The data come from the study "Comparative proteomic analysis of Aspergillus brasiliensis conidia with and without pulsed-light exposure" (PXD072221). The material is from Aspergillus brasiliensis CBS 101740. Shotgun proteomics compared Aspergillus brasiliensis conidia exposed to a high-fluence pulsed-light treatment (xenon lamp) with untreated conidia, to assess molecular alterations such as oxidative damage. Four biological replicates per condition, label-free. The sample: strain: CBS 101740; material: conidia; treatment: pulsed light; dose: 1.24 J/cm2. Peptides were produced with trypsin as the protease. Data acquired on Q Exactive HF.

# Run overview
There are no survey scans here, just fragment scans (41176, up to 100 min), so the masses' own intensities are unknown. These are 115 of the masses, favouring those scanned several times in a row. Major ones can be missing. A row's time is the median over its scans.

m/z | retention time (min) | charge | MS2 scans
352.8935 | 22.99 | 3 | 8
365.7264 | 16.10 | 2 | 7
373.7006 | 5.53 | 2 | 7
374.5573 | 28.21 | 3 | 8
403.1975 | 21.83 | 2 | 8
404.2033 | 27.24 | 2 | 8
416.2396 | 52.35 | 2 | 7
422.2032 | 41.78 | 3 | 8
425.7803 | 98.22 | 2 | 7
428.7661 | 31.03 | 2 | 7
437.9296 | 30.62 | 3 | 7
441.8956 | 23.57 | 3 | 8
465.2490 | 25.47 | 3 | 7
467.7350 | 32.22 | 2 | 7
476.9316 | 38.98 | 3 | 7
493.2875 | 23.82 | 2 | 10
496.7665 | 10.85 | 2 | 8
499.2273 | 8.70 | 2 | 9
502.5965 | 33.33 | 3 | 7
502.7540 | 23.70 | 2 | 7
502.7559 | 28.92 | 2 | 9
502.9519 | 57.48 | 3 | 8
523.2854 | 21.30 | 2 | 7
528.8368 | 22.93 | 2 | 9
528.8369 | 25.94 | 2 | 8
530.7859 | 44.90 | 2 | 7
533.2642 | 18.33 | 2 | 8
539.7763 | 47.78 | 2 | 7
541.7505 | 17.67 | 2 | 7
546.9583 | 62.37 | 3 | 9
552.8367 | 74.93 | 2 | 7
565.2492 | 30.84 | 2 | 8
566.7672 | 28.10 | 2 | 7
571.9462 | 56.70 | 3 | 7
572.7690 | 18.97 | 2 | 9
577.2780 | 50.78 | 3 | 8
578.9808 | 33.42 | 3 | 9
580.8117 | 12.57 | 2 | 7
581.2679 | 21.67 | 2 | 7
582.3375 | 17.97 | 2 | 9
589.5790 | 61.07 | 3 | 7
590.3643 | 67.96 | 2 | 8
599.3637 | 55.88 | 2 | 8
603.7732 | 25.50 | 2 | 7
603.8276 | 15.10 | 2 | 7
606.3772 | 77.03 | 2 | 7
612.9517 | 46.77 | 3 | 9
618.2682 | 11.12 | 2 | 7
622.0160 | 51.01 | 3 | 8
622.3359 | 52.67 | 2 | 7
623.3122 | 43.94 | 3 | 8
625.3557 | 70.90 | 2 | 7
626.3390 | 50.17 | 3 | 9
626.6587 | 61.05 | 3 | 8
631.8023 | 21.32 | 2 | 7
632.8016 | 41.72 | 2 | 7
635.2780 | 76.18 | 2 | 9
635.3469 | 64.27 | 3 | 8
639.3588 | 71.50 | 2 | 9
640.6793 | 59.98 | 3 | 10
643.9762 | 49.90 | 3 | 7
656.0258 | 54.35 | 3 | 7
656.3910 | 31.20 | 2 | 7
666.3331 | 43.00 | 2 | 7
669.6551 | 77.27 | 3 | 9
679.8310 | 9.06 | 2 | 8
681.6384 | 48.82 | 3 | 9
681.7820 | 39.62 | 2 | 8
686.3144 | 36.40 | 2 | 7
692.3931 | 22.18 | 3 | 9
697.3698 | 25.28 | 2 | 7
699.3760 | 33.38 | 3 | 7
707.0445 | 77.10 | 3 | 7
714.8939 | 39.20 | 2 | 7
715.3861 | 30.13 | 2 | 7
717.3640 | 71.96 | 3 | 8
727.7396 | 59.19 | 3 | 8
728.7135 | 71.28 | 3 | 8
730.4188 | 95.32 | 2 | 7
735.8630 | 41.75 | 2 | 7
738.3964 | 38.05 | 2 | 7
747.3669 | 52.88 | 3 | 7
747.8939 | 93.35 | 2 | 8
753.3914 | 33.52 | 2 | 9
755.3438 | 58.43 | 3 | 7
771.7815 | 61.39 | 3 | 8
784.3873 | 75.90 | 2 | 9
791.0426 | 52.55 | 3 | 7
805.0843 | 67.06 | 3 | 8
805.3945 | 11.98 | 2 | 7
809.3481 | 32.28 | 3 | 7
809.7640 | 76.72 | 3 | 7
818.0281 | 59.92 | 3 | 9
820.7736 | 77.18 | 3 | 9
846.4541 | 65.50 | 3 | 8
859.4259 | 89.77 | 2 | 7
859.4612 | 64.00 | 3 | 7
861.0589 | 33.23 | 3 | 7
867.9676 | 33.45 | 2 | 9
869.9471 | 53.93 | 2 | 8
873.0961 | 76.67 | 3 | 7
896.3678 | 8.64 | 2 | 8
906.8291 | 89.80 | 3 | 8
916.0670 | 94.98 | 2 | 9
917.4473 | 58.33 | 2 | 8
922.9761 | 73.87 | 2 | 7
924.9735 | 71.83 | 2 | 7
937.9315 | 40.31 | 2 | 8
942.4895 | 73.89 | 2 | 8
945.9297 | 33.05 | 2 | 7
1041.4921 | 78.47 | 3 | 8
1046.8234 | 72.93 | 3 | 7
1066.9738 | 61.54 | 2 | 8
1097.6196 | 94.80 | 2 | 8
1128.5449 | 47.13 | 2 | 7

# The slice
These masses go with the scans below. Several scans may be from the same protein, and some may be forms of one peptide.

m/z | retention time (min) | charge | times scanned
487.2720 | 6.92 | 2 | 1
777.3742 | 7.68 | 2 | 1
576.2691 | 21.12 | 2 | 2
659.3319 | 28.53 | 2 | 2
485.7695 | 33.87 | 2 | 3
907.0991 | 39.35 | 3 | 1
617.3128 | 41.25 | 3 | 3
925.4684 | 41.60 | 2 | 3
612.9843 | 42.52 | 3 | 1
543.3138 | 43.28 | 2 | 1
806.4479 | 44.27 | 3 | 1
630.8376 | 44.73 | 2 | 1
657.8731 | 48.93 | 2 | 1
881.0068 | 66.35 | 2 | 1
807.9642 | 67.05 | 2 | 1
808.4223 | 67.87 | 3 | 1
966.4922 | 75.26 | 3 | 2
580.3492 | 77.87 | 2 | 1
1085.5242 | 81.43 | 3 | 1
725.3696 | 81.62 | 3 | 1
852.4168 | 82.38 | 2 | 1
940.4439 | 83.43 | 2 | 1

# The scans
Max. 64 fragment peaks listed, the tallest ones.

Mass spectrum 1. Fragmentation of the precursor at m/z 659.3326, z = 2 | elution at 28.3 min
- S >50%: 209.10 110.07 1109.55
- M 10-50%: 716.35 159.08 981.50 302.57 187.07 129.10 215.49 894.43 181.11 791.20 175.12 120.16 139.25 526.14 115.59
Leading candidate: HAQDYLTGVTGR
Assignment confidence: highly likely
Source protein: Tryptophan synthase (ASPBRDRAFT_117296, A0A1L9UXV4)
Peak identities:
* 175.12 = y1
* 981.50 = y9
* 1109.55 = y10
* 209.10 = b2
* 181.11 = a2
* 159.08 = int TG
* 110.07 = H immonium

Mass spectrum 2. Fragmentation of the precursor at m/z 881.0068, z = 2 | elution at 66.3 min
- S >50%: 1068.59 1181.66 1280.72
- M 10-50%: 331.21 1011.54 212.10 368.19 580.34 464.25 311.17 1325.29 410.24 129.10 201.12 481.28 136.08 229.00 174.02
Leading candidate: IGPNVVIGPNVVVGDGVR
Assignment confidence: about even
Source protein: Mannose-1-phosphate guanyltransferase (ASPBRDRAFT_196573, A0A1L9UHB7), if the peptide is right
Peak identities:
* 331.21 = y3
* 1068.59 = y11
* 1181.66 = y12
* 1280.72 = y13
* 481.28 = b5
* 580.34 = b6
* 464.25 = b5-NH3
* 212.10 = int PN
* 311.17 = int PNV
* 368.19 = int GPNV
* 410.24 = int PNVV

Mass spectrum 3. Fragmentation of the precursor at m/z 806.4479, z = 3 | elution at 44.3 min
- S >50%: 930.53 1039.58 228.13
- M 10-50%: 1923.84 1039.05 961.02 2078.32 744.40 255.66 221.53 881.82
Leading candidate: INLGVGAYRDDKGKPYVLPSVR
Assignment confidence: about even
Source protein: Aspartate aminotransferase (ASPBRDRAFT_75586, A0A1L9UGV4), if the peptide is right
Peak identities:
* 930.53 = y8
* 961.02 = y17²⁺
* 1039.05 = y19²⁺
* 228.13 = b2
* 744.40 = b14²⁺

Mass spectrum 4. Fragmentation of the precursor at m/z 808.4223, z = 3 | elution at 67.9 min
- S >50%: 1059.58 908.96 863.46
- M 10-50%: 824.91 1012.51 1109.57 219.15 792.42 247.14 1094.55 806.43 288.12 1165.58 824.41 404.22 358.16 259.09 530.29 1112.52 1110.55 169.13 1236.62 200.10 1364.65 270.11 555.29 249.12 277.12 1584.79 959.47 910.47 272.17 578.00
Leading candidate: [+42.0106]-STGLDIVHTAGAAQPVGPYSQAIK
Assignment confidence: highly likely
Source protein: YjgF-like protein (ASPBRDRAFT_35041, A0A1L9U4K4)
Peak identities:
* 806.43 = y7
* 863.46 = y8
* 1059.58 = y10
* 530.29 = y10²⁺
* 288.12 = b3
* 1094.55 = b11
* 1165.58 = b12
* 1236.62 = b13
* 270.11 = b3-H2O
* 200.10 = int AGA

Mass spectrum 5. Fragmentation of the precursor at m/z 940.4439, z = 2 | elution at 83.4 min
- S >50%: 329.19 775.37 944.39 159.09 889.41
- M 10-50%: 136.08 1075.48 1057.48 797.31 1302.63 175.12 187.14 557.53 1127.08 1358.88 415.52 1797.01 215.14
Leading candidate: not identified

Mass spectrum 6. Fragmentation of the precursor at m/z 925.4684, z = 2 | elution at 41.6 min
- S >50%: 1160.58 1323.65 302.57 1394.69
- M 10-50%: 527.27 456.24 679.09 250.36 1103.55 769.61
Leading candidate: AAAELAYGADSAVLKEDR
Assignment confidence: about even
Source protein: Aspartate aminotransferase (ASPBRDRAFT_75586, A0A1L9UGV4), if the peptide is right
Peak identities:
* 1103.55 = y10
* 1160.58 = y11
* 1323.65 = y12
* 1394.69 = y13
* 456.24 = b5
* 527.27 = b6

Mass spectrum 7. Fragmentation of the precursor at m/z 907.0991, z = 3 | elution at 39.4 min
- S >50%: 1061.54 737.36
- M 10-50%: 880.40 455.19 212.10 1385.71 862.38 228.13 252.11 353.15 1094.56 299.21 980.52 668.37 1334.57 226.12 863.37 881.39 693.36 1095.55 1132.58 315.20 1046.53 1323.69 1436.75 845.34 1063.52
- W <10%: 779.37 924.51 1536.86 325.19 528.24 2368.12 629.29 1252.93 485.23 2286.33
Leading candidate: NHTPTNSQPQNDPNIPNIPHGAEQV
Assignment confidence: highly likely
Source protein: Aquaporin (ASPBRDRAFT_115000, A0A1L9UZC7)
Peak identities:
* 737.36 = y7
* 1061.54 = y10
* 1385.71 = y13
* 693.36 = y13²⁺
* 252.11 = b2
* 353.15 = b3
* 880.40 = b8
* 1334.57 = b12
* 228.13 = y2-H2O
* 485.23 = y5-H2O
* 862.38 = b8-H2O
* 863.37 = b8-NH3
* 212.10 = int PN
* 226.12 = int QP
* 325.19 = int PNI
* 455.19 = int PQND
* 528.24 = int PTNSQ

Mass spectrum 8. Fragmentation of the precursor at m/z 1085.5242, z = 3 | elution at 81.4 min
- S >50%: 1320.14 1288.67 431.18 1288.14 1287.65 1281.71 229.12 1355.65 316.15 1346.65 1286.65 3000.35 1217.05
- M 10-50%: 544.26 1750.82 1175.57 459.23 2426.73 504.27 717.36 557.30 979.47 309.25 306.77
Leading candidate: DLSDIAPSGGLFTQTPM[+15.9949]ANSELFEQIRDGK isolated at M+1
Assignment confidence: about even
Source protein: FAD/NAD(P)-binding domain-containing protein (ASPBRDRAFT_122078, A0A1L9UNU0), if the peptide is right
Peak identities:
* 1750.82 = y15
* 1320.14 = y24²⁺
* 1355.65 = y25²⁺
* 229.12 = b2
* 316.15 = b3
* 431.18 = b4
* 544.26 = b5
* 1288.14 = y24-CH4SO²⁺
* 1346.65 = y25-H2O²⁺

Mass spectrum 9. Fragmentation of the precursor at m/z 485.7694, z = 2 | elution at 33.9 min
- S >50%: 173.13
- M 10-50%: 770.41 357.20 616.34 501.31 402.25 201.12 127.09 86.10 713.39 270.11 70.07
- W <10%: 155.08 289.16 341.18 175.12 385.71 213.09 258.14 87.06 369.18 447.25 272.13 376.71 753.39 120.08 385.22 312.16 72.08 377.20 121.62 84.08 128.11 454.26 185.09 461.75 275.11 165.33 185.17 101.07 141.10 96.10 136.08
Leading candidate: SLGPDVINR
Assignment confidence: almost certain
Source protein: Aquaporin (ASPBRDRAFT_115000, A0A1L9UZC7)
Peak identities:
* 175.12 = y1
* 289.16 = y2
* 402.25 = y3
* 501.31 = y4
* 616.34 = y5
* 713.39 = y6
* 357.20 = y6²⁺
* 770.41 = y7
* 385.71 = y7²⁺
* 201.12 = b2
* 258.14 = b3
* 272.13 = y2-NH3
* 385.22 = y3-NH3
* 753.39 = y7-NH3
* 376.71 = y7-H2O²⁺
* 377.20 = y7-NH3²⁺
* 173.13 = a2
* 127.09 = int GP-CO
* 155.08 = int GP
* 185.09 = int PD-CO
* 213.09 = int PD
* 270.11 = int GPD
* 312.16 = int PDV
* 369.18 = int GPDV
* 70.07 = P immonium
* 72.08 = V immonium
* 86.10 = L/I immonium
* 87.06 = N immonium

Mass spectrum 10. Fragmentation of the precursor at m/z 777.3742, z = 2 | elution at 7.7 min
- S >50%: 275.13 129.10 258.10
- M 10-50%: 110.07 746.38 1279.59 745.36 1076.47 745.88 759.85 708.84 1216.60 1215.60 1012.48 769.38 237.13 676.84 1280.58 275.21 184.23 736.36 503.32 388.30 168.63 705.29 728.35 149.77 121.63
Leading candidate: HHGIDAM[+15.9949]SADDLKK
Assignment confidence: highly likely
Source protein: FAD/NAD(P)-binding domain-containing protein (ASPBRDRAFT_122481, A0A1L9UQ54)
Peak identities:
* 275.21 = y2
* 388.30 = y3
* 503.32 = y4
* 708.84 = y13²⁺
* 275.13 = b2
* 129.10 = y1-H2O
* 110.07 = H immonium

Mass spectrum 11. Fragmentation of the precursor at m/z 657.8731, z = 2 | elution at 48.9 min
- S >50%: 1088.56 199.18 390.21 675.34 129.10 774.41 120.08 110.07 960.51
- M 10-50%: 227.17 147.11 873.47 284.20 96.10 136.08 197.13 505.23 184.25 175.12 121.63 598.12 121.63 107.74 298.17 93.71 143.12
Leading candidate: LLGASVVAVDAGSR
Assignment confidence: almost certain
Source protein: Tryptophan synthase (ASPBRDRAFT_117296, A0A1L9UXV4)
Peak identities:
* 175.12 = y1
* 390.21 = y4
* 505.23 = y5
* 675.34 = y7
* 774.41 = y8
* 873.47 = y9
* 960.51 = y10
* 1088.56 = y12
* 227.17 = b2
* 284.20 = b3
* 199.18 = a2

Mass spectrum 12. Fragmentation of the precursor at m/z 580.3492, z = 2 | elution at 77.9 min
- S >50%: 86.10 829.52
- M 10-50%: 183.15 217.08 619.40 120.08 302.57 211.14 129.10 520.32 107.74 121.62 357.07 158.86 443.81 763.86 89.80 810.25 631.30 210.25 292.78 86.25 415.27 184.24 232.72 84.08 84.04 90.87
Leading candidate: TDIPIVVVFR isolated at M+1
Assignment confidence: more likely than not
Source protein: DNA-directed RNA polymerase subunit beta (ASPBRDRAFT_35001, A0A1L9U4H1), if the peptide is right
Peak identities:
* 520.32 = y4
* 619.40 = y5
* 829.52 = y7
* 415.27 = y7²⁺
* 217.08 = b2
* 183.15 = int IP-CO
* 211.14 = int IP
* 86.10 = L/I immonium
* 120.08 = F immonium

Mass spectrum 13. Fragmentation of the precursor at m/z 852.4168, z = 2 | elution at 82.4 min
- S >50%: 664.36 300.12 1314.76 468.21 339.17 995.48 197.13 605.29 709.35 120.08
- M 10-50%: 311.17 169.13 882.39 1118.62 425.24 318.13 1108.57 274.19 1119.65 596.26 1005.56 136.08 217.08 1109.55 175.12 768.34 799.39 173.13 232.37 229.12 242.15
Leading candidate: [-17.0265]-QNIEQLLNYSQNEK
Assignment confidence: almost certain
Source protein: FAD/NAD(P)-binding domain-containing protein (ASPBRDRAFT_122481, A0A1L9UQ54)
Peak identities:
* 605.29 = y5
* 768.34 = y6
* 882.39 = y7
* 995.48 = y8
* 1108.57 = y9
* 339.17 = b3
* 468.21 = b4
* 596.26 = b5
* 709.35 = b6
* 311.17 = a3
* 136.08 = Y immonium
Apparently also in the isolation window: TDTAPVIDLLPLGYSK (2+), giving b2 217.08, b3 318.13, y6 664.36, y9 1005.56, y12 1314.76

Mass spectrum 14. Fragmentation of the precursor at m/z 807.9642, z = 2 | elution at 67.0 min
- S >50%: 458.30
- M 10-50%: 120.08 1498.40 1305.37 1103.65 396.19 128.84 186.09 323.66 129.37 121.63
Leading candidate: VNGQIFLSGQIPLTK
Assignment confidence: about even
Source protein: YjgF-like protein (ASPBRDRAFT_35041, A0A1L9U4K4), if the peptide is right
Peak identities:
* 458.30 = y4
* 1103.65 = y10
* 186.09 = int GQ
* 120.08 = F immonium

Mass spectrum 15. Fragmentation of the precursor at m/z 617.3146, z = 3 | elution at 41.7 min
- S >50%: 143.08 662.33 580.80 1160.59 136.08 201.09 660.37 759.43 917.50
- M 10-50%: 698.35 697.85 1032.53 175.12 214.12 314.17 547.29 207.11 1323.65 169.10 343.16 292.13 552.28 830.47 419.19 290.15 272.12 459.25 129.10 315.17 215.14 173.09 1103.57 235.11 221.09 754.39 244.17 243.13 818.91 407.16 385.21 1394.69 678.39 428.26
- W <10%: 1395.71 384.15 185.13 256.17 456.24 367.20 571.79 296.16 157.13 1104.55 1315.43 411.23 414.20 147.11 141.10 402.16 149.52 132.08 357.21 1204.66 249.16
Leading candidate: AAAELAYGADSAVLKEDR
Assignment confidence: almost certain
Source protein: Aspartate aminotransferase (ASPBRDRAFT_75586, A0A1L9UGV4)
Peak identities:
* 175.12 = y1
* 290.15 = y2
* 419.19 = y3
* 547.29 = y4
* 660.37 = y5
* 759.43 = y6
* 830.47 = y7
* 917.50 = y8
* 459.25 = y8²⁺
* 1032.53 = y9
* 1103.57 = y10
* 552.28 = y10²⁺
* 1160.59 = y11
* 580.80 = y11²⁺
* 1323.65 = y12
* 662.33 = y12²⁺
* 1394.69 = y13
* 697.85 = y13²⁺
* 754.39 = y14²⁺
* 818.91 = y15²⁺
* 143.08 = b2
* 214.12 = b3
* 343.16 = b4
* 456.24 = b5
* 402.16 = y3-NH3
* 571.79 = y11-H2O²⁺
* 315.17 = a4
* 157.13 = int LA-CO
* 173.09 = int AE-CO
* 185.13 = int LA
* 201.09 = int AE
* 207.11 = int AY-CO
* 215.14 = int EL-CO
* 221.09 = int YG
* 235.11 = int AY
* 243.13 = int EL
* 272.12 = int AAE
* 292.13 = int AYG
* 296.16 = int AEL-H2O
* 314.17 = int AEL
* 385.21 = int AAEL
* 407.16 = int YGAD
* 136.08 = Y immonium
* 698.35 = y13²⁺ isotope

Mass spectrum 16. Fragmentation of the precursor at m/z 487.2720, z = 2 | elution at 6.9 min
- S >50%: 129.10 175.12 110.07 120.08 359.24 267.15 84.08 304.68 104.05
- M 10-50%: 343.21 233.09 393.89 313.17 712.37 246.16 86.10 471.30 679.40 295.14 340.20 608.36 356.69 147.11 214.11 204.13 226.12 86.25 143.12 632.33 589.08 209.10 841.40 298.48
Leading candidate: FFAHKPAR
Assignment confidence: almost certain
Source protein: YjgF-like protein (ASPBRDRAFT_35041, A0A1L9U4K4)
Peak identities:
* 175.12 = y1
* 246.16 = y2
* 343.21 = y3
* 471.30 = y4
* 608.36 = y5
* 304.68 = y5²⁺
* 679.40 = y6
* 340.20 = y6²⁺
* 295.14 = b2
* 267.15 = a2
* 209.10 = int AH
* 84.08 = K-NH3 immonium
* 110.07 = H immonium
* 120.08 = F immonium

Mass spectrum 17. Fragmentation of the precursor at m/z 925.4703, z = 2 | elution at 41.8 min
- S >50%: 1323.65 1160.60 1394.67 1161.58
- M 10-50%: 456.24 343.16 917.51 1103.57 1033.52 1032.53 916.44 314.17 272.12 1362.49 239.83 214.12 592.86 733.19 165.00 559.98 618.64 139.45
Same neutral mass as scan 15, in a different charge state and at about the same time. Recurring here: that scan's b4, b5, y8, y9, y10, y11, y12 and y13.
Leading candidate: AAAELAYGADSAVLKEDR
Assignment confidence: highly likely
Source protein: Aspartate aminotransferase (ASPBRDRAFT_75586, A0A1L9UGV4)
Peak identities:
* 917.51 = y8
* 1032.53 = y9
* 1103.57 = y10
* 1160.60 = y11
* 1323.65 = y12
* 1394.67 = y13
* 214.12 = b3
* 343.16 = b4
* 456.24 = b5
* 272.12 = int AAE
* 314.17 = int AEL

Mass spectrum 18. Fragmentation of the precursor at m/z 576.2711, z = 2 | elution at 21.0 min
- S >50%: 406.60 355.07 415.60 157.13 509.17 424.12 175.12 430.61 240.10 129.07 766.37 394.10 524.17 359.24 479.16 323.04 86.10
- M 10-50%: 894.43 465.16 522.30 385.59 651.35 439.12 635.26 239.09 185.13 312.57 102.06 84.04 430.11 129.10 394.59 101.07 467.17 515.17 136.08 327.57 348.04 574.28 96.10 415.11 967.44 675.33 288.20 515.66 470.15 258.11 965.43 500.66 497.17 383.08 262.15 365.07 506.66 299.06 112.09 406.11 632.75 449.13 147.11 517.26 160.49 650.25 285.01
Leading candidate: EQQDEYAIR
Assignment confidence: almost certain
Source protein: acetyl-CoA C-acetyltransferase (ASPBRDRAFT_54834, A0A1L9UIZ2)
Peak identities:
* 175.12 = y1
* 288.20 = y2
* 359.24 = y3
* 522.30 = y4
* 651.35 = y5
* 766.37 = y6
* 894.43 = y7
* 258.11 = b2
* 240.10 = b2-H2O
* 102.06 = a1
* 84.04 = E-H2O immonium
* 86.10 = L/I immonium
* 101.07 = Q immonium
* 112.09 = R-NH3 immonium
* 136.08 = Y immonium

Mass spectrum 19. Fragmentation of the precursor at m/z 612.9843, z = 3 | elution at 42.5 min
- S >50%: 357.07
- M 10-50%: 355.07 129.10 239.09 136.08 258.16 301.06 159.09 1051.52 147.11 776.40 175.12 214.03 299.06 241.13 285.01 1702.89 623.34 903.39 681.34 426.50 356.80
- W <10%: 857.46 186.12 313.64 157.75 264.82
Leading candidate: WVKDEKAEDIDLTFK
Assignment confidence: highly likely
Source protein: Aldehyde dehydrogenase (ASPBRDRAFT_455429, A0A1L9USB8)
Peak identities:
* 147.11 = y1
* 623.34 = y5
* 1051.52 = y9
* 776.40 = y13²⁺
* 857.46 = b7
* 129.10 = y1-H2O
* 258.16 = a2
* 159.09 = W immonium

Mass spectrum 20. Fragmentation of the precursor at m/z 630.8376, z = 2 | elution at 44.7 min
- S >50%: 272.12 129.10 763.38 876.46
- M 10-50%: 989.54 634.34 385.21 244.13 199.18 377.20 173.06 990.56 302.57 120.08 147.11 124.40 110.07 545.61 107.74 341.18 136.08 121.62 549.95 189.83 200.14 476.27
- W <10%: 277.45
Leading candidate: unknown

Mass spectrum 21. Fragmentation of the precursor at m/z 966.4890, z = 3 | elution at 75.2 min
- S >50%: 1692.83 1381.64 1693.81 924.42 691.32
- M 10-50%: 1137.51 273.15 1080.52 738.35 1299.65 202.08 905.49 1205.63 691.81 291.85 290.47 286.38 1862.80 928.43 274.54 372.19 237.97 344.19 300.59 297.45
Leading candidate: SGGVAVNDAALHIPTLPFGGVGESGQGAYR
Assignment confidence: highly likely
Source protein: Aldehyde dehydrogenase (ASPBRDRAFT_455429, A0A1L9USB8)
Peak identities:
* 738.35 = y7
* 924.42 = y9
* 1080.52 = y11
* 1381.64 = y14
* 691.32 = y14²⁺
* 1692.83 = y17
* 202.08 = b3
* 372.19 = b5
* 1205.63 = b13
* 344.19 = a5

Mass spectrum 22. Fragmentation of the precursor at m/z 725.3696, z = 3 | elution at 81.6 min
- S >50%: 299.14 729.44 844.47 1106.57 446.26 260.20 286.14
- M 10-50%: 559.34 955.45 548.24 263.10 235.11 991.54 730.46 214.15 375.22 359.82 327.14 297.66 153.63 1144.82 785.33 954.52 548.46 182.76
Leading candidate: YYNKDTIGLDFDGLLADIK
Assignment confidence: almost certain
Source protein: Aspartate aminotransferase (ASPBRDRAFT_75586, A0A1L9UGV4)
Peak identities:
* 260.20 = y2
* 375.22 = y3
* 446.26 = y4
* 559.34 = y5
* 729.44 = y7
* 844.47 = y8
* 991.54 = y9
* 1106.57 = y10
* 327.14 = b2
* 785.33 = b6
* 955.45 = b8
* 299.14 = a2
* 235.11 = int DF-CO
* 263.10 = int DF
* 286.14 = int GLD

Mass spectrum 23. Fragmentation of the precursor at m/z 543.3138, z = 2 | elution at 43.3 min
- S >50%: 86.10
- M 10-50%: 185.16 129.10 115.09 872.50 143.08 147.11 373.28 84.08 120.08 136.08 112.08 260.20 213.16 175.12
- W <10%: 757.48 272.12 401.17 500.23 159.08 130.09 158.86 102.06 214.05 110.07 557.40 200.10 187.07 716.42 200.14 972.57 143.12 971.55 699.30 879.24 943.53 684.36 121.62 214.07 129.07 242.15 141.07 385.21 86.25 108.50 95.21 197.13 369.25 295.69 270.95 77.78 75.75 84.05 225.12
Leading candidate: AAGEAEAILLK
Assignment confidence: almost certain
Source protein: Band 7 domain-containing protein (ASPBRDRAFT_41762, A0A1L9UQF1)
Peak identities:
* 147.11 = y1
* 260.20 = y2
* 373.28 = y3
* 557.40 = y5
* 757.48 = y7
* 143.08 = b2
* 200.10 = b3
* 129.10 = y1-H2O
* 130.09 = y1-NH3
* 115.09 = a2
* 272.12 = int AEA
* 385.21 = int AEAI
* 401.17 = int EAEA
* 84.05 = E-H2O immonium
* 84.08 = K-NH3 immonium
* 86.10 = L/I immonium
* 102.06 = E immonium

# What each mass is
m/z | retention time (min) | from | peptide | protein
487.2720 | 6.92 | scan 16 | FFAHKPAR | YjgF-like protein (A0A1L9U4K4)
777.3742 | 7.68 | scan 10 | HHGIDAM[+15.9949]SADDLKK | FAD/NAD(P)-binding domain-containing protein (A0A1L9UQ54)
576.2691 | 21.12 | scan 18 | EQQDEYAIR | acetyl-CoA C-acetyltransferase (A0A1L9UIZ2)
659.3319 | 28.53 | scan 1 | HAQDYLTGVTGR | Tryptophan synthase (A0A1L9UXV4)
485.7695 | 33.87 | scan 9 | SLGPDVINR | Aquaporin (A0A1L9UZC7)
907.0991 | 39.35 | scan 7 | NHTPTNSQPQNDPNIPNIPHGAEQV | Aquaporin (A0A1L9UZC7)
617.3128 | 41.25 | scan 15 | AAAELAYGADSAVLKEDR | Aspartate aminotransferase (A0A1L9UGV4)
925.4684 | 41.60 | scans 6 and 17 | AAAELAYGADSAVLKEDR | Aspartate aminotransferase (A0A1L9UGV4)
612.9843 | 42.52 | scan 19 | WVKDEKAEDIDLTFK | Aldehyde dehydrogenase (A0A1L9USB8)
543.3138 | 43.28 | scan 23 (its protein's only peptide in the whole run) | AAGEAEAILLK | Band 7 domain-containing protein (A0A1L9UQF1) (rests on one peptide)
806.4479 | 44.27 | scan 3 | INLGVGAYRDDKGKPYVLPSVR (uncertain) | Aspartate aminotransferase (A0A1L9UGV4), if the peptide is right
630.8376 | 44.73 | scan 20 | unknown | -
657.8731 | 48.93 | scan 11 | LLGASVVAVDAGSR | Tryptophan synthase (A0A1L9UXV4)
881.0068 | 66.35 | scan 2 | IGPNVVIGPNVVVGDGVR (uncertain) | Mannose-1-phosphate guanyltransferase (A0A1L9UHB7), if the peptide is right
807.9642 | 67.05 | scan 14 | VNGQIFLSGQIPLTK (uncertain) | YjgF-like protein (A0A1L9U4K4), if the peptide is right
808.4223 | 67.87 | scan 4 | [+42.0106]-STGLDIVHTAGAAQPVGPYSQAIK | YjgF-like protein (A0A1L9U4K4)
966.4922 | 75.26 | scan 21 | SGGVAVNDAALHIPTLPFGGVGESGQGAYR | Aldehyde dehydrogenase (A0A1L9USB8)
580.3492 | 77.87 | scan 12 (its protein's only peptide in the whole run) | TDIPIVVVFR isolated at M+1 (uncertain) | DNA-directed RNA polymerase subunit beta (A0A1L9U4H1), if the peptide is right (rests on one peptide)
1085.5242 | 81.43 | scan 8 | DLSDIAPSGGLFTQTPM[+15.9949]ANSELFEQIRDGK isolated at M+1 (uncertain) | FAD/NAD(P)-binding domain-containing protein (A0A1L9UNU0), if the peptide is right
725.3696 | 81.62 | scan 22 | YYNKDTIGLDFDGLLADIK | Aspartate aminotransferase (A0A1L9UGV4)
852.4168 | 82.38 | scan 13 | [-17.0265]-QNIEQLLNYSQNEK | FAD/NAD(P)-binding domain-containing protein (A0A1L9UQ54)
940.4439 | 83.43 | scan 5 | unknown | -

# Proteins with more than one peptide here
- Scans 1 and 11: 2 peptides of Tryptophan synthase (ASPBRDRAFT_117296, A0A1L9UXV4). These scans cover residues 252-263 and 471-484 of its 723 residues.
- Scans 4 and 16: 2 peptides of YjgF-like protein (ASPBRDRAFT_35041, A0A1L9U4K4). These scans cover residues 2-25 and 97-104 of its 126 residues. Scan 14 may belong here too.
- Scans 7 and 9: 2 peptides of Aquaporin (ASPBRDRAFT_115000, A0A1L9UZC7). These scans cover residues 223-231 and 315-339 of its 339 residues.
- Scans 10 and 13: 2 peptides of FAD/NAD(P)-binding domain-containing protein (ASPBRDRAFT_122481, A0A1L9UQ54). These scans cover residues 648-661 and 716-729 of its 854 residues.
- Scans 15, 17 and 22: 2 peptides of Aspartate aminotransferase (ASPBRDRAFT_75586, A0A1L9UGV4). These scans cover residues 107-124 and 180-198 of its 429 residues. Scans 3 and 6 may belong here too.
- Scans 19 and 21: 2 peptides of Aldehyde dehydrogenase (ASPBRDRAFT_455429, A0A1L9USB8). These scans cover residues 94-108 and 399-428 of its 514 residues.